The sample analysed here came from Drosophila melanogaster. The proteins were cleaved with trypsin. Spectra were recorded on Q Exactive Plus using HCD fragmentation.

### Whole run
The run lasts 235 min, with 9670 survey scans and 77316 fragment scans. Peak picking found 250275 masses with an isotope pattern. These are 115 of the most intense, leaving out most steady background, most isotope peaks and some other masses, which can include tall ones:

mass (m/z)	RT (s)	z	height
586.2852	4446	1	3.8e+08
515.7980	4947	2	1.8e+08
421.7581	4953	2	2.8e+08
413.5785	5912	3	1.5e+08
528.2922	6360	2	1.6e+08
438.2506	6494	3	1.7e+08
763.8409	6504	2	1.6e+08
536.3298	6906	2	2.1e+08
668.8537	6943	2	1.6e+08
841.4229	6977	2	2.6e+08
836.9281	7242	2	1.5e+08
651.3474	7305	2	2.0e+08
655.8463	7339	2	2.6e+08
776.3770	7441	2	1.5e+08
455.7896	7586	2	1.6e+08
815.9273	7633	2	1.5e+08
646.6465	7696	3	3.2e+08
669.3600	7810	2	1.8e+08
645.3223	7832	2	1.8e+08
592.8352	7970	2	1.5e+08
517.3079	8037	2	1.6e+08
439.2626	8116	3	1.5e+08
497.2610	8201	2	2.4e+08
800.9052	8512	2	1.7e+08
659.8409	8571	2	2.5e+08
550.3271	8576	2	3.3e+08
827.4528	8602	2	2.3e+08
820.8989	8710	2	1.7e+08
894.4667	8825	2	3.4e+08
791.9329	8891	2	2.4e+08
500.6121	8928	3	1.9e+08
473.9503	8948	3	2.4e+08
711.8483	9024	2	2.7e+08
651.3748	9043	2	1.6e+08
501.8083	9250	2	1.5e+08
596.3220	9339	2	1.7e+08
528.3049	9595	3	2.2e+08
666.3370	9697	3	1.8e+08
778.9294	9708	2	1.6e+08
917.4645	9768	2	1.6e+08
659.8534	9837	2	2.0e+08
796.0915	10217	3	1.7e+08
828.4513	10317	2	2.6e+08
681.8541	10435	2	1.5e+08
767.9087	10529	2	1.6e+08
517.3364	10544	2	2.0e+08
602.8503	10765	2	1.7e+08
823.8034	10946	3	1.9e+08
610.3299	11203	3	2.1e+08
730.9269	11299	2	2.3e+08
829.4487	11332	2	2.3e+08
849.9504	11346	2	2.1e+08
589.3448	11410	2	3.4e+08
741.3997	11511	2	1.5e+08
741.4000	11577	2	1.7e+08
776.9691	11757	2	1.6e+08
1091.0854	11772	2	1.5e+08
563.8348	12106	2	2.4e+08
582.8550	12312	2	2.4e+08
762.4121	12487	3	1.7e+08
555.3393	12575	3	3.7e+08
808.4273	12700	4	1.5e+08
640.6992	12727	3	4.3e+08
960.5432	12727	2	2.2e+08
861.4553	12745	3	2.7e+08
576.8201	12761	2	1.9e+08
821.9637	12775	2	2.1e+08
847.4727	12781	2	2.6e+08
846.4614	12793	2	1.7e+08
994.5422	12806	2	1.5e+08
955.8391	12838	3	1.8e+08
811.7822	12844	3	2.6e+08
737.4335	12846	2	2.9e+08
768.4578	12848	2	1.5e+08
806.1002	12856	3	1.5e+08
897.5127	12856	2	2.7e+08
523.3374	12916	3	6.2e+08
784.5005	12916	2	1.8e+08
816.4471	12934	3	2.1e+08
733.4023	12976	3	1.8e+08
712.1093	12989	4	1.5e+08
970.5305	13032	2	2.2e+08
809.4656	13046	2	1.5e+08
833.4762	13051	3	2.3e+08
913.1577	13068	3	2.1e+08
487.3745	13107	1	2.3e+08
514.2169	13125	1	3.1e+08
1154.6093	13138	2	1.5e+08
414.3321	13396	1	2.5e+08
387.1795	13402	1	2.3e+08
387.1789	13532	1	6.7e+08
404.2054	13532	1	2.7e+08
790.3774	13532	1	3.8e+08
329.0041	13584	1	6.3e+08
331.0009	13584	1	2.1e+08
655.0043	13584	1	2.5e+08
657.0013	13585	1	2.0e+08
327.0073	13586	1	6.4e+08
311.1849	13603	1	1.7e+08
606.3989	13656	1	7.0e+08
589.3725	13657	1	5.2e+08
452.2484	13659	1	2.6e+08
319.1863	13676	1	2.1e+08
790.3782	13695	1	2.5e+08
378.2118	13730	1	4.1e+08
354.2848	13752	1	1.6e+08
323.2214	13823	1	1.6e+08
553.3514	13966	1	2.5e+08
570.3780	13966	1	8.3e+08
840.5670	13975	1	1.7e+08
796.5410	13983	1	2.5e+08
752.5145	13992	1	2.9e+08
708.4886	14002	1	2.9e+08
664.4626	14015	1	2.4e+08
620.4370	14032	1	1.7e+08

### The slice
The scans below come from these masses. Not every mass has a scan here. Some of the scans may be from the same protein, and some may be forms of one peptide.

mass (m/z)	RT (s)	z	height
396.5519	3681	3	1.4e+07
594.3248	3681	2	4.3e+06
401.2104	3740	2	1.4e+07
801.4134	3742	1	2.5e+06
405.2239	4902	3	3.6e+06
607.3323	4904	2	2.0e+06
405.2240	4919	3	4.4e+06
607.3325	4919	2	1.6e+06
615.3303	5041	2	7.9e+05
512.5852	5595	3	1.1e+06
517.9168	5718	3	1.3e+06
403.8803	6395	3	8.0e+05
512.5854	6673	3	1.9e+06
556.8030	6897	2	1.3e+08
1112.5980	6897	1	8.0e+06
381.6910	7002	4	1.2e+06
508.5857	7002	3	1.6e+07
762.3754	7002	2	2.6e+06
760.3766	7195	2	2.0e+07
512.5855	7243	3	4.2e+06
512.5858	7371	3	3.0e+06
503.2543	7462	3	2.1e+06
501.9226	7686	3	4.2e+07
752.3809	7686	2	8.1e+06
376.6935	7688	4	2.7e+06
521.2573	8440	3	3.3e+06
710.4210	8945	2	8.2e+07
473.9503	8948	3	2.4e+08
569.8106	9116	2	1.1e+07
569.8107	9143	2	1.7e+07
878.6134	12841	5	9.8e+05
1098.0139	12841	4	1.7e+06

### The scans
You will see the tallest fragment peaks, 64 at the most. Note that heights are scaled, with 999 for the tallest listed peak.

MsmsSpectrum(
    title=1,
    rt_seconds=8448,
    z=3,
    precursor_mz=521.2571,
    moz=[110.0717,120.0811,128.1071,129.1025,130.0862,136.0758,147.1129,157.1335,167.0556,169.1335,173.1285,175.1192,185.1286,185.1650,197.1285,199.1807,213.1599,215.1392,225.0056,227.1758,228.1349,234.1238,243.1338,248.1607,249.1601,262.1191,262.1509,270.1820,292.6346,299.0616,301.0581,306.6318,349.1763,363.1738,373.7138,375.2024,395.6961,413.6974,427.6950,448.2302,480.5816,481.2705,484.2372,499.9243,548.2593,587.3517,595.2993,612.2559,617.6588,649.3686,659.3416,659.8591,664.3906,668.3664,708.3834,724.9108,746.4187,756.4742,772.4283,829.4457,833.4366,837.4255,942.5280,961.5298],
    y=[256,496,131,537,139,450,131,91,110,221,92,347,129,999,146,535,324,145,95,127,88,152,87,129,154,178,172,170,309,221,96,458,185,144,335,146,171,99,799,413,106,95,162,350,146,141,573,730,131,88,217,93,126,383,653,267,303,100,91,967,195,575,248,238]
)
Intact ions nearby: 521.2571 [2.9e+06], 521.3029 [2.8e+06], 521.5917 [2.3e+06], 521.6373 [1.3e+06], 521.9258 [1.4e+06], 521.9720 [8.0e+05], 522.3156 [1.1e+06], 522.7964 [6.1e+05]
Proposed sequence: [Acetyl]-M[Oxidation]REHLELFWSR - favoured, 75%
Annotation:
m/z 175.12: y1
m/z 262.15: y2
m/z 448.23: y3
m/z 595.30: y4
m/z 708.38: y5
m/z 837.43: y6
m/z 612.26: b4
m/z 306.63: b4^2
m/z 363.17: b5^2
m/z 427.70: b6^2
m/z 484.24: b7^2
m/z 548.26: b4-CH4SO
m/z 499.92: precursor-CH4SO^3
m/z 110.07: H immonium
m/z 120.08: F immonium

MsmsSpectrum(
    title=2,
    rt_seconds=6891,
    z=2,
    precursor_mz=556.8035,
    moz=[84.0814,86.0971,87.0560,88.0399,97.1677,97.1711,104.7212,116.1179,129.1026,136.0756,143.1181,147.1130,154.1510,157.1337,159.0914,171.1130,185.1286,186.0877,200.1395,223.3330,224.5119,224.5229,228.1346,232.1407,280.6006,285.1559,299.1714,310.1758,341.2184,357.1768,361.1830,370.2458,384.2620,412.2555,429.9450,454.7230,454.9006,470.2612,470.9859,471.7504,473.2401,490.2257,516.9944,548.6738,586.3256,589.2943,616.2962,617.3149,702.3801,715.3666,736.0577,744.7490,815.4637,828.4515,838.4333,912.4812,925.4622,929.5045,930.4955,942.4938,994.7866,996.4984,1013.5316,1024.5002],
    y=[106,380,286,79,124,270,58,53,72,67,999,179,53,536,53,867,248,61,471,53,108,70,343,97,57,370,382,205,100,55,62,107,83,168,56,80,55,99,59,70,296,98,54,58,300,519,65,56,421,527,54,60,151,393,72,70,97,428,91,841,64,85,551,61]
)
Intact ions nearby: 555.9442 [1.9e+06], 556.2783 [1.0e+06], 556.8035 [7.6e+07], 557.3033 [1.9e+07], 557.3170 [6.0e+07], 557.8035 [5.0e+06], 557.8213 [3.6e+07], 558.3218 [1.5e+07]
Proposed sequence: VANIELYYK - secure, 99%
Annotation:
m/z 147.11: y1
m/z 310.18: y2
m/z 473.24: y3
m/z 586.33: y4
m/z 715.37: y5
m/z 828.45: y6
m/z 942.49: y7
m/z 471.75: y7^2
m/z 1013.53: y8
m/z 171.11: b2
m/z 285.16: b3
m/z 129.10: y1-H2O
m/z 925.46: y7-NH3
m/z 996.50: y8-NH3
m/z 143.12: a2
m/z 186.09: int(AN)
m/z 200.14: int(NI-CO)
m/z 228.13: int(NI)
m/z 357.18: int(NIE)
m/z 470.26: int(NIEL)
m/z 84.08: K-NH3 immonium
m/z 86.10: L/I immonium
m/z 87.06: N immonium
m/z 136.08: Y immonium
Apparently also in the isolation window: AINLIVEEGR, 2+, precursor 557.32. Ions: b2 185.13, y2 232.14, b3 299.17, y3 361.18, b4 412.26, y4 490.23, y5 589.29, y6 702.38, y7 815.46, y8 929.50

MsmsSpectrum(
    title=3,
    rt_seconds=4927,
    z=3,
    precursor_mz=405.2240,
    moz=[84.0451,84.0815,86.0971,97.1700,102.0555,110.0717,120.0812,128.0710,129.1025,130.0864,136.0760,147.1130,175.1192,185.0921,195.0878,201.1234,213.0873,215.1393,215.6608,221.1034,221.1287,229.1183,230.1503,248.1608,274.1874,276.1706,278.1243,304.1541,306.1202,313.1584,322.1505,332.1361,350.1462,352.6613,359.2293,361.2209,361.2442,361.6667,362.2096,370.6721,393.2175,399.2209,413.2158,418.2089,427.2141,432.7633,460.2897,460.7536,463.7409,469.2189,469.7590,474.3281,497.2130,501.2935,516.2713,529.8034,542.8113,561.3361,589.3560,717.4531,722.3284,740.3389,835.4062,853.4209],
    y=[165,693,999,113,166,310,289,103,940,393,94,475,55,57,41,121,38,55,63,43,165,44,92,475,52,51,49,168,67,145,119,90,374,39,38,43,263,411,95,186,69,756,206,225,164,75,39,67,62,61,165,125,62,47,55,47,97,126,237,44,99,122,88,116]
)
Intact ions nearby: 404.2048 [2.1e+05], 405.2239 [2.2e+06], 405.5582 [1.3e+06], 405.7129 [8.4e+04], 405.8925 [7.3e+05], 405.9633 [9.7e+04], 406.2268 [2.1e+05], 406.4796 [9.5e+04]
Proposed sequence: [Delta:H(2)C(2)]-EGHFKDIITK - probable, 90%
Annotation:
m/z 147.11: y1
m/z 248.16: y2
m/z 361.24: y3
m/z 474.33: y4
m/z 589.36: y5
m/z 717.45: y6
m/z 359.23: y6^2
m/z 432.76: y7^2
m/z 501.29: y8^2
m/z 529.80: y9^2
m/z 213.09: b2
m/z 350.15: b3
m/z 497.21: b4
m/z 313.16: b5^2
m/z 740.34: b6
m/z 370.67: b6^2
m/z 853.42: b7
m/z 427.21: b7^2
m/z 129.10: y1-H2O
m/z 130.09: y1-NH3
m/z 230.15: y2-H2O
m/z 332.14: b3-H2O
m/z 304.15: b5-H2O^2
m/z 722.33: b6-H2O
m/z 361.67: b6-H2O^2
m/z 835.41: b7-H2O
m/z 418.21: b7-H2O^2
m/z 128.07: a1
m/z 185.09: a2
m/z 322.15: a3
m/z 469.22: a4
m/z 399.22: precursor-H2O^3
m/z 195.09: int(GH)
m/z 201.12: int(DI-CO)
m/z 215.14: int(IT)
m/z 229.12: int(DI)
m/z 276.17: int(FK)
m/z 84.05: E-H2O immonium
m/z 84.08: K-NH3 immonium
m/z 86.10: L/I immonium
m/z 102.06: E immonium
m/z 110.07: H immonium
m/z 120.08: F immonium

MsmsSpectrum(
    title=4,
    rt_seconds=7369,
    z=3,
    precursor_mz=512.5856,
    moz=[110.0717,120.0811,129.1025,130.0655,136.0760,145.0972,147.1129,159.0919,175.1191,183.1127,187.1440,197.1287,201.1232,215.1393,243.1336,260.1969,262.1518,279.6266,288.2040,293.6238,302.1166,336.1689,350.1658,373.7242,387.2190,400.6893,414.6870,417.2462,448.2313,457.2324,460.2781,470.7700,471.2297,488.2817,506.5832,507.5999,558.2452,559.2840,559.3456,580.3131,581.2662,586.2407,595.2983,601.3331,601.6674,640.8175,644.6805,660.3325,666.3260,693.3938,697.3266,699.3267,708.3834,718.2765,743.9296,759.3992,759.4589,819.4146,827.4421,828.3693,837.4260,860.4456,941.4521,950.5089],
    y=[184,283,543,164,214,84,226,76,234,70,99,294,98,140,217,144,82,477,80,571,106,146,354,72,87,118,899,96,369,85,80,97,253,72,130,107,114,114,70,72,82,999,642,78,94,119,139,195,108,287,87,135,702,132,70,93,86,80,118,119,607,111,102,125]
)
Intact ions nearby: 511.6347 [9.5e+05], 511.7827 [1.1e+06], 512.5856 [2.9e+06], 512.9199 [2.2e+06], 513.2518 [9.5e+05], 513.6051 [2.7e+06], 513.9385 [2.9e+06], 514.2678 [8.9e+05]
Proposed sequence: M[Dioxidation]REHLELFWSR - probable, 85%
Annotation:
m/z 175.12: y1
m/z 262.15: y2
m/z 448.23: y3
m/z 595.30: y4
m/z 708.38: y5
m/z 837.43: y6
m/z 950.51: y7
m/z 586.24: b4
m/z 293.62: b4^2
m/z 699.33: b5
m/z 350.17: b5^2
m/z 828.37: b6
m/z 414.69: b6^2
m/z 941.45: b7
m/z 471.23: b7^2
m/z 819.41: y6-H2O
m/z 558.25: a4
m/z 506.58: precursor-H2O^3
m/z 215.14: int(LE-CO)
m/z 243.13: int(LE)
m/z 110.07: H immonium
m/z 120.08: F immonium
m/z 159.09: W immonium

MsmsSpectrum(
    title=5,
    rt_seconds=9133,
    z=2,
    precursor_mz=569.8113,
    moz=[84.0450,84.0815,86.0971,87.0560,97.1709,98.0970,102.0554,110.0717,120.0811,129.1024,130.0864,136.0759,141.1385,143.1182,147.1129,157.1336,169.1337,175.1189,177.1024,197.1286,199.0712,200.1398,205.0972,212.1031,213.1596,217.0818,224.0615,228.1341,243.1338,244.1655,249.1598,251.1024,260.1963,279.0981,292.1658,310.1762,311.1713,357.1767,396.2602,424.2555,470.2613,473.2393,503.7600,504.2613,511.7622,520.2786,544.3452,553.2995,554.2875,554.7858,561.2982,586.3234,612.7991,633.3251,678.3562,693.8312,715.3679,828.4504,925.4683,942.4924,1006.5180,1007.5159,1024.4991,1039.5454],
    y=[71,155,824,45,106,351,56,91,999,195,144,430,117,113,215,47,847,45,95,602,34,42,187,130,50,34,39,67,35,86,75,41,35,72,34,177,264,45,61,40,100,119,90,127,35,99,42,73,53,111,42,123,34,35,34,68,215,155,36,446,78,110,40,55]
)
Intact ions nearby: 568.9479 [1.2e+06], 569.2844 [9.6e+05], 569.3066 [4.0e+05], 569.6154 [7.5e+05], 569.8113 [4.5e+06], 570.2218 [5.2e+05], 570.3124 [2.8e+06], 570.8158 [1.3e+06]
Proposed sequence: unassigned

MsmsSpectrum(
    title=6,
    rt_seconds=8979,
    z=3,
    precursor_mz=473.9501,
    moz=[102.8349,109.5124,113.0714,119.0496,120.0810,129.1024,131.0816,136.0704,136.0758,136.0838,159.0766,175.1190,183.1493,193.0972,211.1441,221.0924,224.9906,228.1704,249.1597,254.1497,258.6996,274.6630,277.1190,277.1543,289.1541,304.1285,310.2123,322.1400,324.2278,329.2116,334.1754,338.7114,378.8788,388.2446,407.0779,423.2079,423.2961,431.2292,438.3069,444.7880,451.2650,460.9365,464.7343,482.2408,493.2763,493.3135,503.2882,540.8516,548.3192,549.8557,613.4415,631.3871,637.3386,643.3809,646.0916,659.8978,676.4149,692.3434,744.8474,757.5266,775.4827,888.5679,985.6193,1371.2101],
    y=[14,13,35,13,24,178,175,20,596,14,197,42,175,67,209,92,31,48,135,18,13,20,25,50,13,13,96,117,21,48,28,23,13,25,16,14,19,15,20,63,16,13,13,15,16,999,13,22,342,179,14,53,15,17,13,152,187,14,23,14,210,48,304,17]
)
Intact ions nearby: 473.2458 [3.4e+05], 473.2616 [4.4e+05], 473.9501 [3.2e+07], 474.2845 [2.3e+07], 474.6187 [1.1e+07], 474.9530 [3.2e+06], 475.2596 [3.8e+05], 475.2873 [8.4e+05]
Proposed sequence: TGYLPLVKPYLR - secure, 99%
Annotation:
m/z 175.12: y1
m/z 451.27: y3
m/z 548.32: y4
m/z 274.66: y4^2
m/z 676.41: y5
m/z 338.71: y5^2
m/z 775.48: y6
m/z 388.24: y6^2
m/z 888.57: y7
m/z 444.79: y7^2
m/z 985.62: y8
m/z 493.31: y8^2
m/z 549.86: y9^2
m/z 631.39: y10^2
m/z 659.90: y11^2
m/z 159.08: b2
m/z 322.14: b3
m/z 304.13: b3-H2O
m/z 131.08: a2
m/z 183.15: int(LP-CO)
m/z 193.10: int(GY-CO)
m/z 211.14: int(LP)
m/z 221.09: int(GY)
m/z 228.17: int(VK)
m/z 249.16: int(YL-CO)
m/z 277.15: int(YL)
m/z 310.21: int(PLV)
m/z 324.23: int(LPL)
m/z 334.18: int(GYL)
m/z 423.30: int(LPLV)
m/z 431.23: int(GYLP)
m/z 438.31: int(PLVK)
m/z 136.08: Y immonium

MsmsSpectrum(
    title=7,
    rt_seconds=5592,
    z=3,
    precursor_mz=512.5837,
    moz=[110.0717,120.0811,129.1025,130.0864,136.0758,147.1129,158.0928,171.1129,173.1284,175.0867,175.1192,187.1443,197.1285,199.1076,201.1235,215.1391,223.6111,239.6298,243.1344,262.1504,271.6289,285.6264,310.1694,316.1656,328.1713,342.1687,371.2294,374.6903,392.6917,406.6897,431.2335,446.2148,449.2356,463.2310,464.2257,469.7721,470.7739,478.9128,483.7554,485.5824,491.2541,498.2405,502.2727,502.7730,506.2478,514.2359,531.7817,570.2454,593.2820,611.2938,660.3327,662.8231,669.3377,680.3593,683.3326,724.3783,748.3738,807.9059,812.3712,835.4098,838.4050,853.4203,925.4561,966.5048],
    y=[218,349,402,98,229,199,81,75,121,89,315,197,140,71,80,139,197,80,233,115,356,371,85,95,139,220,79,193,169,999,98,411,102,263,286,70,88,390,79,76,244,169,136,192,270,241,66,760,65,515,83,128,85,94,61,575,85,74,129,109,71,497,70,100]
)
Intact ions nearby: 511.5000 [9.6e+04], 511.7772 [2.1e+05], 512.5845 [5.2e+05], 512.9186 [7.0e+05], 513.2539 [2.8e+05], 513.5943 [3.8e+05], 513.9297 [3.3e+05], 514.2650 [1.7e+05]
Proposed sequence: M[Oxidation]REHLELFW[Oxidation]SR - probable, 85%
Annotation:
m/z 175.12: y1
m/z 262.15: y2
m/z 464.23: y3
m/z 611.29: y4
m/z 724.38: y5
m/z 853.42: y6
m/z 966.50: y7
m/z 483.76: y7^2
m/z 570.25: b4
m/z 285.63: b4^2
m/z 683.33: b5
m/z 342.17: b5^2
m/z 812.37: b6
m/z 406.69: b6^2
m/z 925.46: b7
m/z 463.23: b7^2
m/z 158.09: y1-NH3
m/z 446.21: y3-H2O
m/z 223.61: y3-H2O^2
m/z 593.28: y4-H2O
m/z 835.41: y6-H2O
m/z 506.25: b4-CH4SO
m/z 748.37: b6-CH4SO
m/z 491.25: precursor-CH4SO^3
m/z 215.14: int(LE-CO)
m/z 243.13: int(LE)
m/z 110.07: H immonium
m/z 120.08: F immonium

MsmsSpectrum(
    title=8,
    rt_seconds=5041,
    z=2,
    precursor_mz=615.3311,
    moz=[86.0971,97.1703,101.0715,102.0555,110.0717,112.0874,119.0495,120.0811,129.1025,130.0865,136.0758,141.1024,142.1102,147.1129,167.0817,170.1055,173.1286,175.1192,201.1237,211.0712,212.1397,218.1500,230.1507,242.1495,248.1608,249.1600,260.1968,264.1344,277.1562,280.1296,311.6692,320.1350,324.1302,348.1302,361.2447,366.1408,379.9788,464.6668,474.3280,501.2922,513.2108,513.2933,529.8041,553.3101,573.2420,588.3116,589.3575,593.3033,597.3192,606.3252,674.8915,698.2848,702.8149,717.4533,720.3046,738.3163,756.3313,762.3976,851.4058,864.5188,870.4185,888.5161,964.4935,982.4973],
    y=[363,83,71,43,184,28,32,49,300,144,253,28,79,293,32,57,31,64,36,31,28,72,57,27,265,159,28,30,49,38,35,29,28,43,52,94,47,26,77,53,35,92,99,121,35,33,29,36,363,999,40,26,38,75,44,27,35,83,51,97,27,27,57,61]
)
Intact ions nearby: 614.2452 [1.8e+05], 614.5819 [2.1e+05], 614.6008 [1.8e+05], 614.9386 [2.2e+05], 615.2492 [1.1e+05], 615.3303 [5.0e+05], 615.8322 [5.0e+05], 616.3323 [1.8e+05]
Relative to scan 3, this peptide measures about 16.00 Da heavier. Shared peaks include that scan's y1, y2, y3, y4, y5, y6, y8^2 and y9^2. Shifted by that mass: that scan's b3 to 366.14, b4 to 513.21, b6 to 756.33.
Proposed sequence: [Acetyl]-EGHFKDIITK - favoured, 80%
Annotation:
m/z 147.11: y1
m/z 248.16: y2
m/z 361.24: y3
m/z 474.33: y4
m/z 589.36: y5
m/z 717.45: y6
m/z 864.52: y7
m/z 501.29: y8^2
m/z 529.80: y9^2
m/z 366.14: b3
m/z 513.21: b4
m/z 756.33: b6
m/z 982.50: b8
m/z 129.10: y1-H2O
m/z 130.09: y1-NH3
m/z 230.15: y2-H2O
m/z 211.07: b2-H2O
m/z 348.13: b3-H2O
m/z 738.32: b6-H2O
m/z 851.41: b7-H2O
m/z 964.49: b8-H2O
m/z 606.33: precursor-H2O^2
m/z 86.10: L/I immonium
m/z 102.06: E immonium
m/z 110.07: H immonium
m/z 120.08: F immonium

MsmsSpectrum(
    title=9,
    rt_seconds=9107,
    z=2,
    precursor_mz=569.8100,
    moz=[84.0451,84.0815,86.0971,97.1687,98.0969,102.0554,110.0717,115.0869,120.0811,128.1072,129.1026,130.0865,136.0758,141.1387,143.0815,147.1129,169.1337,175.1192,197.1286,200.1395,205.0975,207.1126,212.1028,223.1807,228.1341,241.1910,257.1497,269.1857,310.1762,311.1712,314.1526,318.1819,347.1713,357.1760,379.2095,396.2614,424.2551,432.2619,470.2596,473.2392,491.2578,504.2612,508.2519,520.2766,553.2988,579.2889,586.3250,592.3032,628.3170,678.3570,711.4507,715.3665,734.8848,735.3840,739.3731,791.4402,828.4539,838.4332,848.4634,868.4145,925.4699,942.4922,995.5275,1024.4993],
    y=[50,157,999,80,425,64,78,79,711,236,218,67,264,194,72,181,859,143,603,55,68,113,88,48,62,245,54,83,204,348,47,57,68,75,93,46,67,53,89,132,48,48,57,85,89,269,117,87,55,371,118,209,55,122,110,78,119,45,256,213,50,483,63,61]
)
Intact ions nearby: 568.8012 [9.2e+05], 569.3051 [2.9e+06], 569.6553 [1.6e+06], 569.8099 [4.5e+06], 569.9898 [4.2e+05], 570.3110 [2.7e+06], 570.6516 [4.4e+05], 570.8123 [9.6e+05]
Relative to scan 2, this peptide measures about 26.01 Da heavier. Recurring here: that scan's y1, y2, y3, y4, y5, y6 and y7. Shifted by that mass: scan 2's b2 to 197.13, b3 to 311.17.
Proposed sequence: [Delta:H(2)C(2)]-VANIELYYK - favoured, 75%
Annotation:
m/z 147.11: y1
m/z 310.18: y2
m/z 473.24: y3
m/z 586.33: y4
m/z 715.37: y5
m/z 828.45: y6
m/z 942.49: y7
m/z 197.13: b2
m/z 311.17: b3
m/z 424.26: b4
m/z 553.30: b5
m/z 129.10: y1-H2O
m/z 130.09: y1-NH3
m/z 925.47: y7-NH3
m/z 995.53: y8-H2O
m/z 98.10: a1
m/z 169.13: a2
m/z 396.26: a4
m/z 200.14: int(NI-CO)
m/z 228.13: int(NI)
m/z 357.18: int(NIE)
m/z 470.26: int(NIEL)
m/z 84.05: E-H2O immonium
m/z 84.08: K-NH3 immonium
m/z 86.10: L/I immonium
m/z 102.06: E immonium
m/z 136.08: Y immonium

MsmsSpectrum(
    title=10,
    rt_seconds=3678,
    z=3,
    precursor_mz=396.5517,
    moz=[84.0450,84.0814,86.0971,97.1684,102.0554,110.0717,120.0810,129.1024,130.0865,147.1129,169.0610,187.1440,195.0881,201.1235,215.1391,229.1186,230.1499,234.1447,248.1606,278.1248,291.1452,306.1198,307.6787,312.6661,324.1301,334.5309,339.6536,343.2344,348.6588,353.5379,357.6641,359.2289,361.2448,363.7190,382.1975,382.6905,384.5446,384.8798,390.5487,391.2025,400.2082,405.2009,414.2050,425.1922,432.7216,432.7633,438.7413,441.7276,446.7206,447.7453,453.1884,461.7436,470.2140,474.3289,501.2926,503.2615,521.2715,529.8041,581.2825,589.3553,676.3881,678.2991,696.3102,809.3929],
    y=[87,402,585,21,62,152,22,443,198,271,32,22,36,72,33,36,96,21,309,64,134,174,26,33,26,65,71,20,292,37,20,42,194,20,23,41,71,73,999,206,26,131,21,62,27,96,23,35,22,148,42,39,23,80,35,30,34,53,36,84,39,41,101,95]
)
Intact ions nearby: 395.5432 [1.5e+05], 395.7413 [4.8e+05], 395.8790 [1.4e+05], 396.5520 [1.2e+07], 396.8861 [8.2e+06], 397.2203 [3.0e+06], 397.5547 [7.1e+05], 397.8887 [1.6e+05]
Compared with scan 3, this peptide measures about 26.02 Da lighter. Shared peaks include scan 3's y2, y3, y4, y5, y6^2, y7^2, y8^2 and y9^2. Shifted by that mass, divided by the ion's charge: scan 3's b3 to 324.13, b6^2 to 357.66, b7^2 to 414.21.
Proposed sequence: EGHFKDIITK - secure, 99%
Annotation:
m/z 147.11: y1
m/z 248.16: y2
m/z 361.24: y3
m/z 474.33: y4
m/z 589.36: y5
m/z 359.23: y6^2
m/z 432.76: y7^2
m/z 501.29: y8^2
m/z 334.53: y8^3
m/z 529.80: y9^2
m/z 353.54: y9^3
m/z 324.13: b3
m/z 357.66: b6^2
m/z 414.21: b7^2
m/z 521.27: b9^2
m/z 129.10: y1-H2O
m/z 130.09: y1-NH3
m/z 230.15: y2-H2O
m/z 343.23: y3-H2O
m/z 169.06: b2-H2O
m/z 306.12: b3-H2O
m/z 453.19: b4-H2O
m/z 581.28: b5-H2O
m/z 291.15: b5-H2O^2
m/z 696.31: b6-H2O
m/z 348.66: b6-H2O^2
m/z 809.39: b7-H2O
m/z 405.20: b7-H2O^2
m/z 461.74: b8-H2O^2
m/z 102.06: a1
m/z 390.55: precursor-H2O^3
m/z 187.14: int(IT-CO)
m/z 195.09: int(GH)
m/z 201.12: int(DI-CO)
m/z 215.14: int(IT)
m/z 229.12: int(DI)
m/z 84.05: E-H2O immonium
m/z 84.08: K-NH3 immonium
m/z 86.10: L/I immonium
m/z 110.07: H immonium
m/z 120.08: F immonium

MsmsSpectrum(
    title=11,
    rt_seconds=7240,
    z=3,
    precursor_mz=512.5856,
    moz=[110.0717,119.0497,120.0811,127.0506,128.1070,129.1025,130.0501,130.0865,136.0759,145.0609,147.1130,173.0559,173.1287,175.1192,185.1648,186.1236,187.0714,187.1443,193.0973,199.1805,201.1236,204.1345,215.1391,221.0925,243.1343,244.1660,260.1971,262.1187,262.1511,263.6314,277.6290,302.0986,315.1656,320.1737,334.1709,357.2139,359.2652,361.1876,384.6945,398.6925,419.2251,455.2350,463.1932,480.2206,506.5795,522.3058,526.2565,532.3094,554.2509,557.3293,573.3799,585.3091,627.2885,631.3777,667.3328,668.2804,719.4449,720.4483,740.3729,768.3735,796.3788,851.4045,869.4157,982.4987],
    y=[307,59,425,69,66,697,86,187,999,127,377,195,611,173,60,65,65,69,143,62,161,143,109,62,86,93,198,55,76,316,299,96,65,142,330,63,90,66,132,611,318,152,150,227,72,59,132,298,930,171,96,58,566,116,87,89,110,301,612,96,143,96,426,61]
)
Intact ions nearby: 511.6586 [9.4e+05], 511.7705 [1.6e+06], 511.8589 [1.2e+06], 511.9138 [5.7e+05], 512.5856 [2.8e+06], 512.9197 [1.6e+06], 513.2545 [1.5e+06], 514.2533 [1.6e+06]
Proposed sequence: MREHLELFW[Dioxidation]SR - probable, 90%
Annotation:
m/z 175.12: y1
m/z 262.15: y2
m/z 480.22: y3
m/z 627.29: y4
m/z 740.37: y5
m/z 869.42: y6
m/z 982.50: y7
m/z 554.25: b4
m/z 277.63: b4^2
m/z 667.33: b5
m/z 334.17: b5^2
m/z 796.38: b6
m/z 398.69: b6^2
m/z 455.24: b7^2
m/z 463.19: y3-NH3
m/z 851.40: y6-H2O
m/z 526.26: a4
m/z 506.58: precursor-H2O^3
m/z 768.37: precursor^2
m/z 215.14: int(LE-CO)
m/z 243.13: int(LE)
m/z 110.07: H immonium
m/z 120.08: F immonium

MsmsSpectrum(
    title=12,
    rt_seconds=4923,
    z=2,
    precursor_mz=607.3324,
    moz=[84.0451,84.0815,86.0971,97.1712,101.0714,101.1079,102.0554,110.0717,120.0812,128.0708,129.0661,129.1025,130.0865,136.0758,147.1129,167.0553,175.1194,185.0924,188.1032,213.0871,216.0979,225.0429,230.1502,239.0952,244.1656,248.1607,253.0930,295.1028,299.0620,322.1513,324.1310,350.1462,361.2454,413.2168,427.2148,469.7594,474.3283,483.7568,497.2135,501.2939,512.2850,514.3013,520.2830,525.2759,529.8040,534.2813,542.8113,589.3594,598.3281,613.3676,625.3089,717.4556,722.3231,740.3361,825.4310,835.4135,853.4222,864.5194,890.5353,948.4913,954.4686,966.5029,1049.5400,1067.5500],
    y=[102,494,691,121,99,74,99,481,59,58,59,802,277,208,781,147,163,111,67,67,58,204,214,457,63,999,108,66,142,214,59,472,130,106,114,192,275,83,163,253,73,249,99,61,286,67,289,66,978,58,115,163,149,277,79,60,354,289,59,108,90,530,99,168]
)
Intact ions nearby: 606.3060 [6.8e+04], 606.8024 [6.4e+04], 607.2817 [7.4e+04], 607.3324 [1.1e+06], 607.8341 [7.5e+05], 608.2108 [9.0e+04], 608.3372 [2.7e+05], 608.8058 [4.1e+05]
The same neutral mass as scan 3, at another charge and at about the same time. Shared peaks include that scan's y1, y2, y3, y4, y5, y6, y8^2 and y9^2.
Proposed sequence: [Delta:H(2)C(2)]-EGHFKDIITK - probable, 90%
Annotation:
m/z 147.11: y1
m/z 248.16: y2
m/z 361.25: y3
m/z 474.33: y4
m/z 589.36: y5
m/z 717.46: y6
m/z 864.52: y7
m/z 501.29: y8^2
m/z 529.80: y9^2
m/z 213.09: b2
m/z 350.15: b3
m/z 497.21: b4
m/z 625.31: b5
m/z 740.34: b6
m/z 853.42: b7
m/z 427.21: b7^2
m/z 966.50: b8
m/z 483.76: b8^2
m/z 1067.55: b9
m/z 534.28: b9^2
m/z 129.10: y1-H2O
m/z 130.09: y1-NH3
m/z 230.15: y2-H2O
m/z 722.32: b6-H2O
m/z 835.41: b7-H2O
m/z 948.49: b8-H2O
m/z 1049.54: b9-H2O
m/z 525.28: b9-H2O^2
m/z 128.07: a1
m/z 185.09: a2
m/z 322.15: a3
m/z 825.43: a7
m/z 598.33: precursor-H2O^2
m/z 84.05: E-H2O immonium
m/z 84.08: K-NH3 immonium
m/z 86.10: L/I immonium
m/z 101.11: K immonium
m/z 102.06: E immonium
m/z 110.07: H immonium
m/z 120.08: F immonium

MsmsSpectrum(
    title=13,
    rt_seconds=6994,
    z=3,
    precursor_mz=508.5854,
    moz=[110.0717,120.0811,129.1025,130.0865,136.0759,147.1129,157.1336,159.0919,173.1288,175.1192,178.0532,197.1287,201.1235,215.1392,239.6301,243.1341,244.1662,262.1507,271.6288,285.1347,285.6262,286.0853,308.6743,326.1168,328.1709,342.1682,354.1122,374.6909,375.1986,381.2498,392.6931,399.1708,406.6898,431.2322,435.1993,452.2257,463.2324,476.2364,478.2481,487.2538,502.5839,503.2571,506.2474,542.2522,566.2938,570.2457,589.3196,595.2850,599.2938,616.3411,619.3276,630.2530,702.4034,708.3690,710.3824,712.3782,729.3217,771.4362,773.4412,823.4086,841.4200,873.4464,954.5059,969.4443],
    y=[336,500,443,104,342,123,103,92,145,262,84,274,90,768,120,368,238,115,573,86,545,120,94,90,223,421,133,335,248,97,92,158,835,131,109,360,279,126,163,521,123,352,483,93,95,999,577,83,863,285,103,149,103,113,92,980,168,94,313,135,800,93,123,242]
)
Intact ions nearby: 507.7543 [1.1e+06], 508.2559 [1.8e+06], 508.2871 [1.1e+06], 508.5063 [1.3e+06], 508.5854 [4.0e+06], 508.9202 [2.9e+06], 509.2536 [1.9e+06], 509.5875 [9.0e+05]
Relative to scan 7, this peptide measures about 11.99 Da lighter. Shared peaks include scan 7's b4, b4^2, b5^2, b6^2, b7^2, y1 and y2. Shifted by that mass: that scan's y3 to 452.23, y4 to 599.29, y5 to 712.38, y6 to 841.42, y7 to 954.51.
Proposed sequence: M[Oxidation]REHLELFW[Trp->Kynurenin]SR - probable, 90%
Annotation:
m/z 175.12: y1
m/z 262.15: y2
m/z 452.23: y3
m/z 599.29: y4
m/z 712.38: y5
m/z 841.42: y6
m/z 954.51: y7
m/z 570.25: b4
m/z 285.63: b4^2
m/z 342.17: b5^2
m/z 406.69: b6^2
m/z 463.23: b7^2
m/z 435.20: y3-NH3
m/z 823.41: y6-H2O
m/z 506.25: b4-CH4SO
m/z 619.33: b5-CH4SO
m/z 542.25: a4
m/z 487.25: precursor-CH4SO^3
m/z 502.58: precursor-H2O^3
m/z 215.14: int(LE-CO)
m/z 243.13: int(LE)
m/z 110.07: H immonium
m/z 120.08: F immonium
m/z 159.09: W immonium

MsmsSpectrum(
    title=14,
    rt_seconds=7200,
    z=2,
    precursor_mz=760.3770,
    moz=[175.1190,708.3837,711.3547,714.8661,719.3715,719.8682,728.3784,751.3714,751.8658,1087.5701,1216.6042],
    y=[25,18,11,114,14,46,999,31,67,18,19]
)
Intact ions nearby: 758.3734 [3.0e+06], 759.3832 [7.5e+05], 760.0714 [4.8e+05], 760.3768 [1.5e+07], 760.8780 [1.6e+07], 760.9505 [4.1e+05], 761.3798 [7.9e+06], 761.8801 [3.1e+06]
Proposed sequence: M[Oxidation]REHLELFWSR - probable, 90%
Annotation:
m/z 175.12: y1
m/z 708.38: y5
m/z 1087.57: y8
m/z 1216.60: y9
m/z 728.38: precursor-CH4SO^2
m/z 751.37: precursor-H2O^2
m/z 751.87: precursor-NH3^2

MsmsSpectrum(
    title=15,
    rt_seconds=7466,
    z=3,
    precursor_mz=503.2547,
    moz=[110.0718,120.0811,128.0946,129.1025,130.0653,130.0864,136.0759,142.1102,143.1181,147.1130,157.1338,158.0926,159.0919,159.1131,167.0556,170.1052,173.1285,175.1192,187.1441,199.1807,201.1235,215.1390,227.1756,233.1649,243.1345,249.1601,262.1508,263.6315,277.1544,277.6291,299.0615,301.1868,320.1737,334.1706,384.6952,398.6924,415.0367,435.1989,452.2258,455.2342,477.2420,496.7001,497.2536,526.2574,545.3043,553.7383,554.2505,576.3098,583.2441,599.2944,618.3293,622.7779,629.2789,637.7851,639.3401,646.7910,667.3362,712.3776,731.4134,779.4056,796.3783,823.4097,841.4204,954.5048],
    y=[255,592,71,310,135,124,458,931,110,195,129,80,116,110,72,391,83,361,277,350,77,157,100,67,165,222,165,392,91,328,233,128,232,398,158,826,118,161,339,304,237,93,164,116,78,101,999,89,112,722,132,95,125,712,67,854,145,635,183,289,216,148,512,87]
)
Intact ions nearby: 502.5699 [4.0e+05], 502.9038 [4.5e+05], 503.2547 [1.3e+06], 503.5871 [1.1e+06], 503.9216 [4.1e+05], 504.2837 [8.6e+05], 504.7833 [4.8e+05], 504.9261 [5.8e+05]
Relative to scan 13, the neutral mass is about 15.99 Da lighter. Recurring here: scan 13's y1, y2, y3, y4, y5, y6 and y7. Moved by the same mass, divided by the ion's charge: scan 13's b4 to 554.25, b4^2 to 277.63, b5^2 to 334.17, b6^2 to 398.69, b7^2 to 455.23.
Proposed sequence: MREHLELFW[Trp->Kynurenin]SR - probable, 90%
Annotation:
m/z 175.12: y1
m/z 262.15: y2
m/z 452.23: y3
m/z 599.29: y4
m/z 712.38: y5
m/z 841.42: y6
m/z 954.50: y7
m/z 554.25: b4
m/z 277.63: b4^2
m/z 667.34: b5
m/z 334.17: b5^2
m/z 796.38: b6
m/z 398.69: b6^2
m/z 455.23: b7^2
m/z 158.09: y1-NH3
m/z 435.20: y3-NH3
m/z 823.41: y6-H2O
m/z 526.26: a4
m/z 639.34: a5
m/z 497.25: precursor-H2O^3
m/z 215.14: int(LE-CO)
m/z 243.13: int(LE)
m/z 110.07: H immonium
m/z 120.08: F immonium
m/z 159.09: W immonium

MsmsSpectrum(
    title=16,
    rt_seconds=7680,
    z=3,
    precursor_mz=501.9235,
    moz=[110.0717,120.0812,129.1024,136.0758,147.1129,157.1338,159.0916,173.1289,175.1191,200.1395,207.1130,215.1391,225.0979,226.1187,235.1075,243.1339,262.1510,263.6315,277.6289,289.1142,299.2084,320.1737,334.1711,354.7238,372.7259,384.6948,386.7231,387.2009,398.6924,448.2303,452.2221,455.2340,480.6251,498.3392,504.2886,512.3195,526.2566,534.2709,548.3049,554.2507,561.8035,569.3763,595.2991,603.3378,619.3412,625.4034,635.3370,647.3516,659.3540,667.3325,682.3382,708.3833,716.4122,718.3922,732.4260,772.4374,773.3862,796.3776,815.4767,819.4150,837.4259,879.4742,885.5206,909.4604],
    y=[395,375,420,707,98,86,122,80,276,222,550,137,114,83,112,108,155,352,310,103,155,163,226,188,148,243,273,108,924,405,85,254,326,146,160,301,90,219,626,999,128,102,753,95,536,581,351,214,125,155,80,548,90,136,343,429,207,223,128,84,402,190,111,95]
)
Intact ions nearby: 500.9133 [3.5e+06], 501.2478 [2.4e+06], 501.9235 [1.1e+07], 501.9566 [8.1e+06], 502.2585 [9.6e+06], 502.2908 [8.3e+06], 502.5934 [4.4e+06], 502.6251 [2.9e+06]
Against scan 15, this peptide measures about 3.99 Da lighter. Shared peaks include that scan's b4^2, b5, b5^2, b6, b6^2, b7^2, y1 and y2. Moved by the same mass: scan 15's y3 to 448.23, y4 to 595.30, y5 to 708.38, y6 to 837.43.
Proposed sequence: MREHLELFWSR - secure, 99%
Annotation:
m/z 175.12: y1
m/z 262.15: y2
m/z 448.23: y3
m/z 595.30: y4
m/z 708.38: y5
m/z 837.43: y6
m/z 554.25: b4
m/z 277.63: b4^2
m/z 667.33: b5
m/z 334.17: b5^2
m/z 796.38: b6
m/z 398.69: b6^2
m/z 909.46: b7
m/z 455.23: b7^2
m/z 819.42: y6-H2O
m/z 526.26: a4
m/z 534.27: int(LFWS)
m/z 110.07: H immonium
m/z 120.08: F immonium
m/z 159.09: W immonium
Apparently also in the isolation window: LREILM[Oxidation]LASSNIK, 3+, precursor 501.96. Ions: y1 147.11, b4 512.32, y5 548.30, y6 619.34, b5 625.40, y7 732.43, b6 772.44, b7 885.52

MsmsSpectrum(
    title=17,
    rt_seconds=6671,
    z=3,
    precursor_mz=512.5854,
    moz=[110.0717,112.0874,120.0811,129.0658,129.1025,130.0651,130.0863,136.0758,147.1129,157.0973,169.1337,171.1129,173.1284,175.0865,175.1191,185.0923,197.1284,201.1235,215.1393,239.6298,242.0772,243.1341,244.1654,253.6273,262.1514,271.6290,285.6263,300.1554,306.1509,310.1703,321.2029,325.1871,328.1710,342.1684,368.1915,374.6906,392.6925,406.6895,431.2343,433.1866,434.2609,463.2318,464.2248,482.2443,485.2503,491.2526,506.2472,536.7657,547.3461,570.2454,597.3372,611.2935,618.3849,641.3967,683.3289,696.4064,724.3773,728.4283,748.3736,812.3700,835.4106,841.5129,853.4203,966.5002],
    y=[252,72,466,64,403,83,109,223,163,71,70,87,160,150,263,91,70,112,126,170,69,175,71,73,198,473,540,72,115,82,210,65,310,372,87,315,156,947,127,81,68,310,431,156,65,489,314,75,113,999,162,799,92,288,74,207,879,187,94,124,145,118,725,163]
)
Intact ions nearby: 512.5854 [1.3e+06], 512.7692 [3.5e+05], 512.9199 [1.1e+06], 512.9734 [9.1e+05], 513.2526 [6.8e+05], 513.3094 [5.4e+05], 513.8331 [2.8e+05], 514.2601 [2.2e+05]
The same precursor as scan 7, but 18 min later. Recurring here: scan 7's b7^2, y1, y2, y3, y4, y5, y6 and y7.
Proposed sequence: M[Oxidation]REHLELFW[Oxidation]SR - probable, 90%
Annotation:
m/z 175.12: y1
m/z 262.15: y2
m/z 464.22: y3
m/z 611.29: y4
m/z 306.15: y4^2
m/z 724.38: y5
m/z 853.42: y6
m/z 966.50: y7
m/z 433.19: b3
m/z 570.25: b4
m/z 285.63: b4^2
m/z 683.33: b5
m/z 342.17: b5^2
m/z 812.37: b6
m/z 406.69: b6^2
m/z 463.23: b7^2
m/z 536.77: b8^2
m/z 835.41: y6-H2O
m/z 506.25: b4-CH4SO
m/z 748.37: b6-CH4SO
m/z 491.25: precursor-CH4SO^3
m/z 215.14: int(LE-CO)
m/z 243.13: int(LE)
m/z 110.07: H immonium
m/z 112.09: R-NH3 immonium
m/z 120.08: F immonium

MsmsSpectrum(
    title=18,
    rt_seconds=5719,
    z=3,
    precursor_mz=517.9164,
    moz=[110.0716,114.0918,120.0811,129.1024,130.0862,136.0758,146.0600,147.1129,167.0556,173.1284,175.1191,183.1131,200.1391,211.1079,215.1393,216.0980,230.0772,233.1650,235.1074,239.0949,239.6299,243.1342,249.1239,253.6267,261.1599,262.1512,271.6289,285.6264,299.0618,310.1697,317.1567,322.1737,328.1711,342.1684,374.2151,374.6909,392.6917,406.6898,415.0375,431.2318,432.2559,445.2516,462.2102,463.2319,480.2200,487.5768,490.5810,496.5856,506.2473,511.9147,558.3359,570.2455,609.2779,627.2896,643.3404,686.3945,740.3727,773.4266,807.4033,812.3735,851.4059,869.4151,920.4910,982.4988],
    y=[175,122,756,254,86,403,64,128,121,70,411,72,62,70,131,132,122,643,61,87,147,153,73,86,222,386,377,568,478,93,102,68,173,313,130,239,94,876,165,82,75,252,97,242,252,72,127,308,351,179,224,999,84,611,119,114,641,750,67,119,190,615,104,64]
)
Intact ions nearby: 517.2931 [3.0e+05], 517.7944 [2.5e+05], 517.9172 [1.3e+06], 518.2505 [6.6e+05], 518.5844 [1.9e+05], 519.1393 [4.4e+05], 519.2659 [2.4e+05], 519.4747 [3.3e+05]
Against scan 11, the neutral mass is about 15.99 Da heavier. Recurring here: that scan's y1, y2, y3, y4, y5, y6 and y7. Shifted by that mass, divided by the ion's charge: scan 11's b4 to 570.25, b4^2 to 285.63, b5^2 to 342.17, b6 to 812.37, b6^2 to 406.69.
Proposed sequence: M[Oxidation]REHLELFW[Dioxidation]SR - probable, 90%
Annotation:
m/z 175.12: y1
m/z 262.15: y2
m/z 480.22: y3
m/z 627.29: y4
m/z 740.37: y5
m/z 869.42: y6
m/z 982.50: y7
m/z 570.25: b4
m/z 285.63: b4^2
m/z 342.17: b5^2
m/z 812.37: b6
m/z 406.69: b6^2
m/z 463.23: b7^2
m/z 462.21: y3-H2O
m/z 609.28: y4-H2O
m/z 851.41: y6-H2O
m/z 506.25: b4-CH4SO
m/z 496.59: precursor-CH4SO^3
m/z 511.91: precursor-H2O^3
m/z 215.14: int(LE-CO)
m/z 233.17: int(LF-CO)
m/z 243.13: int(LE)
m/z 261.16: int(LF)
m/z 110.07: H immonium
m/z 120.08: F immonium

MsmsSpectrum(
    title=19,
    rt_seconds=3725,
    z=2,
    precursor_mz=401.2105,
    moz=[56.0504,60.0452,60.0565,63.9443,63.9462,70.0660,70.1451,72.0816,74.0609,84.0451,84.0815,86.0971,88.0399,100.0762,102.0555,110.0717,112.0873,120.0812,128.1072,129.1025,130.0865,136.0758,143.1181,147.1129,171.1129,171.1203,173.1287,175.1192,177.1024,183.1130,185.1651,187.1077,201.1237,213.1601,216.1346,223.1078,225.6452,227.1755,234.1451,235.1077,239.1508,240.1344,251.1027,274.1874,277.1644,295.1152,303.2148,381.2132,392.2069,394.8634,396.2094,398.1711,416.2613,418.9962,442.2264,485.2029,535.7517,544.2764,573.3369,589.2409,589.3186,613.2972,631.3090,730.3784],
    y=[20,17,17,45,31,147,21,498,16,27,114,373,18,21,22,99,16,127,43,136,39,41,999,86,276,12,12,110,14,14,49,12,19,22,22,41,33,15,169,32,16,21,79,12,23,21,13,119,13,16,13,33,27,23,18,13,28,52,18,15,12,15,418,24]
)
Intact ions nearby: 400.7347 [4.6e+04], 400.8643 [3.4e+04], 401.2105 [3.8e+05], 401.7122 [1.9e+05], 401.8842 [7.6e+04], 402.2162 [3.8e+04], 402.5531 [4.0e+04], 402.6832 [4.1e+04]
Proposed sequence: AVSYFSK - secure, 99%
Annotation:
m/z 147.11: y1
m/z 234.15: y2
m/z 381.21: y3
m/z 544.28: y4
m/z 631.31: y5
m/z 730.38: y6
m/z 171.11: b2
m/z 129.10: y1-H2O
m/z 130.09: y1-NH3
m/z 216.13: y2-H2O
m/z 613.30: y5-H2O
m/z 240.13: b3-H2O
m/z 143.12: a2
m/z 392.21: precursor-H2O^2
m/z 187.11: int(VS)
m/z 223.11: int(SY-CO)
m/z 235.11: int(FS)
m/z 251.10: int(SY)
m/z 398.17: int(SYF)
m/z 485.20: int(SYFS)
m/z 60.05: S immonium
m/z 72.08: V immonium
m/z 84.08: K-NH3 immonium
m/z 120.08: F immonium
m/z 136.08: Y immonium

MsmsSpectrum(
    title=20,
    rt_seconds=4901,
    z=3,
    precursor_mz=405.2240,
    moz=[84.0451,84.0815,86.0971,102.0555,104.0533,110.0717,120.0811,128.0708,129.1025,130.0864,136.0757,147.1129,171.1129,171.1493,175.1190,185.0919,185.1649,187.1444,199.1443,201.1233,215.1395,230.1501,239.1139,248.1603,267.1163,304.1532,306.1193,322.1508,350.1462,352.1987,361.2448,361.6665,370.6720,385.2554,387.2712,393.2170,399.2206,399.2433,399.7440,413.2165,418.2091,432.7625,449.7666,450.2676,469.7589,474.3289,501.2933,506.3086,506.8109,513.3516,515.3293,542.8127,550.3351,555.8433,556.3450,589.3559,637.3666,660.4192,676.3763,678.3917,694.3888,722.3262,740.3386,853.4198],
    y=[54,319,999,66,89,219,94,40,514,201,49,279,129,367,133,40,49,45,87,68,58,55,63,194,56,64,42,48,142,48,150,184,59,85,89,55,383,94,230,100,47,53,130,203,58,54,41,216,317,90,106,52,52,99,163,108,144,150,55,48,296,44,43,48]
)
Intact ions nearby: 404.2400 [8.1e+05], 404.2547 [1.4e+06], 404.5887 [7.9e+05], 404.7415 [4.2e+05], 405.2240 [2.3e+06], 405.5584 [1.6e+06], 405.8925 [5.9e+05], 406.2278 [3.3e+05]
The same precursor as scan 3 and at about the same time. Recurring here: scan 3's b7, y1, y2, y3, y4, y5, y7^2 and y8^2.
Proposed sequence: [Delta:H(2)C(2)]-EGHFKDIITK - favoured, 80%
Annotation:
m/z 147.11: y1
m/z 248.16: y2
m/z 361.24: y3
m/z 474.33: y4
m/z 589.36: y5
m/z 432.76: y7^2
m/z 501.29: y8^2
m/z 350.15: b3
m/z 740.34: b6
m/z 370.67: b6^2
m/z 853.42: b7
m/z 129.10: y1-H2O
m/z 130.09: y1-NH3
m/z 230.15: y2-H2O
m/z 304.15: b5-H2O^2
m/z 722.33: b6-H2O
m/z 361.67: b6-H2O^2
m/z 418.21: b7-H2O^2
m/z 128.07: a1
m/z 185.09: a2
m/z 322.15: a3
m/z 399.22: precursor-H2O^3
m/z 187.14: int(IT-CO)
m/z 215.14: int(IT)
m/z 84.05: E-H2O immonium
m/z 84.08: K-NH3 immonium
m/z 86.10: L/I immonium
m/z 102.06: E immonium
m/z 110.07: H immonium
m/z 120.08: F immonium

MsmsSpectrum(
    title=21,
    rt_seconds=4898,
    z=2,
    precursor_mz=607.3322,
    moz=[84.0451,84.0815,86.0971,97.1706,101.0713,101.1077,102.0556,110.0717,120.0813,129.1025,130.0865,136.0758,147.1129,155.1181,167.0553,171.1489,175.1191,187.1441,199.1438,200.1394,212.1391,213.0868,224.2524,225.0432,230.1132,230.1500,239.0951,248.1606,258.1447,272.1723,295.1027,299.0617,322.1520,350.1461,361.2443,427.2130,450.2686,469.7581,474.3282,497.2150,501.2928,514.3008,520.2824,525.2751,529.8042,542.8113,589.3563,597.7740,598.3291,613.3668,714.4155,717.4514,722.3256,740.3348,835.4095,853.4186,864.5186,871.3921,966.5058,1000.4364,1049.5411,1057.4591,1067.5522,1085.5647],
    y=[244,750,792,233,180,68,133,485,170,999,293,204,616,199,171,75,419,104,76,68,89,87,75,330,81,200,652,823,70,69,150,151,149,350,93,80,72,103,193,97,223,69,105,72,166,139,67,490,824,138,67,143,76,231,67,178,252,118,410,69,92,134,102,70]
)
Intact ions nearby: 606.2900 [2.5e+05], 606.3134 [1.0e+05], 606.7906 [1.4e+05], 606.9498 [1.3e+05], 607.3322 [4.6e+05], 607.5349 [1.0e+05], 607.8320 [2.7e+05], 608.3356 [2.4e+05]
The same neutral mass as scan 3, in a different charge state and at about the same time. Shared peaks include scan 3's y1, y2, y3, y4, y5, y6, y8^2 and y9^2.
Proposed sequence: [Delta:H(2)C(2)]-EGHFKDIITK - probable, 85%
Annotation:
m/z 147.11: y1
m/z 248.16: y2
m/z 361.24: y3
m/z 474.33: y4
m/z 589.36: y5
m/z 717.45: y6
m/z 864.52: y7
m/z 501.29: y8^2
m/z 529.80: y9^2
m/z 213.09: b2
m/z 350.15: b3
m/z 497.22: b4
m/z 740.33: b6
m/z 853.42: b7
m/z 427.21: b7^2
m/z 966.51: b8
m/z 1067.55: b9
m/z 129.10: y1-H2O
m/z 130.09: y1-NH3
m/z 230.15: y2-H2O
m/z 722.33: b6-H2O
m/z 835.41: b7-H2O
m/z 1049.54: b9-H2O
m/z 525.28: b9-H2O^2
m/z 322.15: a3
m/z 598.33: precursor-H2O^2
m/z 84.05: E-H2O immonium
m/z 84.08: K-NH3 immonium
m/z 86.10: L/I immonium
m/z 101.11: K immonium
m/z 102.06: E immonium
m/z 110.07: H immonium
m/z 120.08: F immonium

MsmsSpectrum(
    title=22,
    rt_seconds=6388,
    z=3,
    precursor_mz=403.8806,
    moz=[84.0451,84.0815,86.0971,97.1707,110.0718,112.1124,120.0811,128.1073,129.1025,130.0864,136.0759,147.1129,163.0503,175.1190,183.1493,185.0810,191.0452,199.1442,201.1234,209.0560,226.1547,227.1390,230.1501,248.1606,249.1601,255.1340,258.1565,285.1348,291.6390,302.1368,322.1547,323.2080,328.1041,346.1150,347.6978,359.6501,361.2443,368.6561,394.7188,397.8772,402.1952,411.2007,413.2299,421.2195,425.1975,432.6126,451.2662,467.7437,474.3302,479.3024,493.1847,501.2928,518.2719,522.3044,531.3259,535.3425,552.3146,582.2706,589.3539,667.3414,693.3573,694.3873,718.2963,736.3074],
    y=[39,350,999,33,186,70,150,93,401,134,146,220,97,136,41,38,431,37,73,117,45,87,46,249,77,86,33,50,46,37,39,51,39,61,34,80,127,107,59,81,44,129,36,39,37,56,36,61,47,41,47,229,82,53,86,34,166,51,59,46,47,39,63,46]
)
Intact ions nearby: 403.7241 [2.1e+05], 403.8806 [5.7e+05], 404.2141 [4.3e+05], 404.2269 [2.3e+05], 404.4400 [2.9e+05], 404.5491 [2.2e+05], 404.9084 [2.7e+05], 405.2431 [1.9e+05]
Compared with scan 10, the neutral mass is about 21.99 Da heavier. The peaks in common include scan 10's y1, y2, y3, y4, y5 and y8^2. Moved by the same mass, divided by the ion's charge: scan 10's b3 to 346.12, b6^2 to 368.66, b7^2 to 425.20.
Proposed sequence: EGHFKDIITK and a sodium ion in place of a proton (+21.982 Da), position not fixed by the fragments - probable, 90%
Annotation:
m/z 147.11: y1
m/z 248.16: y2
m/z 361.24: y3
m/z 474.33: y4
m/z 589.35: y5
m/z 501.29: y8^2
m/z 209.06: b2
m/z 346.12: b3
m/z 493.18: b4
m/z 736.31: b6
m/z 368.66: b6^2
m/z 425.20: b7^2
m/z 129.10: y1-H2O
m/z 130.09: y1-NH3
m/z 230.15: y2-H2O
m/z 191.05: b2-H2O
m/z 328.10: b3-H2O
m/z 302.14: b5-H2O^2
m/z 718.30: b6-H2O
m/z 359.65: b6-H2O^2
m/z 397.88: precursor-H2O^3
m/z 285.13: int(HF)
m/z 413.23: int(HFK)
m/z 84.08: K-NH3 immonium
m/z 86.10: L/I immonium
m/z 110.07: H immonium
m/z 120.08: F immonium

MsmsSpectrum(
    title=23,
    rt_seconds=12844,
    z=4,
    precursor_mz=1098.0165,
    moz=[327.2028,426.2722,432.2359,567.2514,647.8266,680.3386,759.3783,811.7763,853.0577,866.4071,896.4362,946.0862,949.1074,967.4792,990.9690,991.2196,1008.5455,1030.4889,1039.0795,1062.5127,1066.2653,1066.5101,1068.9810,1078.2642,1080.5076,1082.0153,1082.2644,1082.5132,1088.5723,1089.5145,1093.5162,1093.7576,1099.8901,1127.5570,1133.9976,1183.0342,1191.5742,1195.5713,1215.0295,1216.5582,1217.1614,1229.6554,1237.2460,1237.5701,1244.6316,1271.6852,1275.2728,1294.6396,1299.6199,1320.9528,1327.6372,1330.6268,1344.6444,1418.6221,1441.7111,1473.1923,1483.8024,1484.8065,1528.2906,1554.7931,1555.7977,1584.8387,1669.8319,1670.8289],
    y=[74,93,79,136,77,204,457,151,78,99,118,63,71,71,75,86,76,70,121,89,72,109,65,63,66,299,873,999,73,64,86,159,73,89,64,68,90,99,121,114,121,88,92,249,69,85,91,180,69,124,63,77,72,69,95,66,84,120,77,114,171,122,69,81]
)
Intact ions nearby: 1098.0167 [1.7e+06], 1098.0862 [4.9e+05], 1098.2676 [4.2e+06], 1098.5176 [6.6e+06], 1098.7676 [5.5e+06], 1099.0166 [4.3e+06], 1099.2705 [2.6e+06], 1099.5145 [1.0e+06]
Proposed sequence: AAESAHLWSELVFLYDKYEEYDNAVLAM[Oxidation]M[Oxidation]AHPTEAWR - secure, 99%
Annotation:
m/z 432.24: y3
m/z 759.38: y6
m/z 896.44: y7
m/z 967.48: y8
m/z 1068.98: y18^2
m/z 1215.03: y20^2
m/z 853.06: y21^3
m/z 1237.25: y30^3
m/z 567.25: b6
m/z 680.34: b7
m/z 866.41: b8
m/z 1195.57: b11
m/z 1294.64: b12
m/z 647.83: b12^2
m/z 1441.71: b13
m/z 1554.79: b14
m/z 1062.51: b18^2
m/z 1191.57: b20^2
m/z 1330.63: b22^2
m/z 949.11: b24^3
m/z 1183.03: y20-CH4SO^2
m/z 1082.02: precursor-CH4SO^4
m/z 1093.52: precursor-H2O^4
m/z 1093.76: precursor-NH3^4
m/z 1082.26: precursor-CH4SO^4+i
m/z 1082.51: precursor-CH4SO^4+2i
m/z 1237.57: y30^3+i
m/z 1555.80: b14+i

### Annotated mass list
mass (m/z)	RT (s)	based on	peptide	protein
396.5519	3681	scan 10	EGHFKDIITK	Chc
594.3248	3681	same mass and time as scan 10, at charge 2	EGHFKDIITK	Chc
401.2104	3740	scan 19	AVSYFSK	Chc
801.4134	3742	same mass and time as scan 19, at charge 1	AVSYFSK	Chc
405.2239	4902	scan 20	[Delta:H(2)C(2)]-EGHFKDIITK (uncertain)	Chc, if the peptide is right
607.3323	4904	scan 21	[Delta:H(2)C(2)]-EGHFKDIITK	Chc
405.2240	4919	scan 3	[Delta:H(2)C(2)]-EGHFKDIITK	Chc
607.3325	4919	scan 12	[Delta:H(2)C(2)]-EGHFKDIITK	Chc
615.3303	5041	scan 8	[Acetyl]-EGHFKDIITK (uncertain)	Chc, if the peptide is right
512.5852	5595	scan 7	M[Oxidation]REHLELFW[Oxidation]SR	Chc
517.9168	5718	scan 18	M[Oxidation]REHLELFW[Dioxidation]SR	Chc
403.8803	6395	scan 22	EGHFKDIITK with a sodium ion in place of a proton (+21.982 Da); the site is not settled	Chc
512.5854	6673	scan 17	M[Oxidation]REHLELFW[Oxidation]SR	Chc
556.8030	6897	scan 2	VANIELYYK	Chc
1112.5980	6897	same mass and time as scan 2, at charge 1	VANIELYYK	Chc
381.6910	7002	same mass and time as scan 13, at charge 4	M[Oxidation]REHLELFW[Trp->Kynurenin]SR	Chc
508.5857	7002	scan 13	M[Oxidation]REHLELFW[Trp->Kynurenin]SR	Chc
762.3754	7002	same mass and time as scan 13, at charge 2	M[Oxidation]REHLELFW[Trp->Kynurenin]SR	Chc
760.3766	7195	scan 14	M[Oxidation]REHLELFWSR	Chc
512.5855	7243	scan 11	MREHLELFW[Dioxidation]SR	Chc
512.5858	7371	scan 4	M[Dioxidation]REHLELFWSR	Chc
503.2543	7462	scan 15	MREHLELFW[Trp->Kynurenin]SR	Chc
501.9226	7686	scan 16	MREHLELFWSR	Chc
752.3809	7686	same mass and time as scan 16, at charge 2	MREHLELFWSR	Chc
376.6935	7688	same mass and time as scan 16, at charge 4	MREHLELFWSR	Chc
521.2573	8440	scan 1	[Acetyl]-M[Oxidation]REHLELFWSR (uncertain)	Chc, if the peptide is right
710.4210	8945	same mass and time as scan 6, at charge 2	TGYLPLVKPYLR	Chc
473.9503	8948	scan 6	TGYLPLVKPYLR	Chc
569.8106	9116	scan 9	[Delta:H(2)C(2)]-VANIELYYK (uncertain)	Chc, if the peptide is right
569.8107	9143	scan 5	unassigned	-
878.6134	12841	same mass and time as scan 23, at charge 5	AAESAHLWSELVFLYDKYEEYDNAVLAM[Oxidation]M[Oxidation]AHPTEAWR	Chc
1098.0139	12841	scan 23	AAESAHLWSELVFLYDKYEEYDNAVLAM[Oxidation]M[Oxidation]AHPTEAWR	Chc

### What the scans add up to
- Scans 2, 3, 4, 6, 7, 10, 11, 12, 13, 14, 15, 16, 17, 18, 19, 21, 22 and 23: 6 peptides of Clathrin heavy chain (Chc, P29742). These scans cover residues 1333-1343, 1352-1407 and 1436-1454 of its 1678 residues. Scans 1, 8, 9 and 20 may belong here too.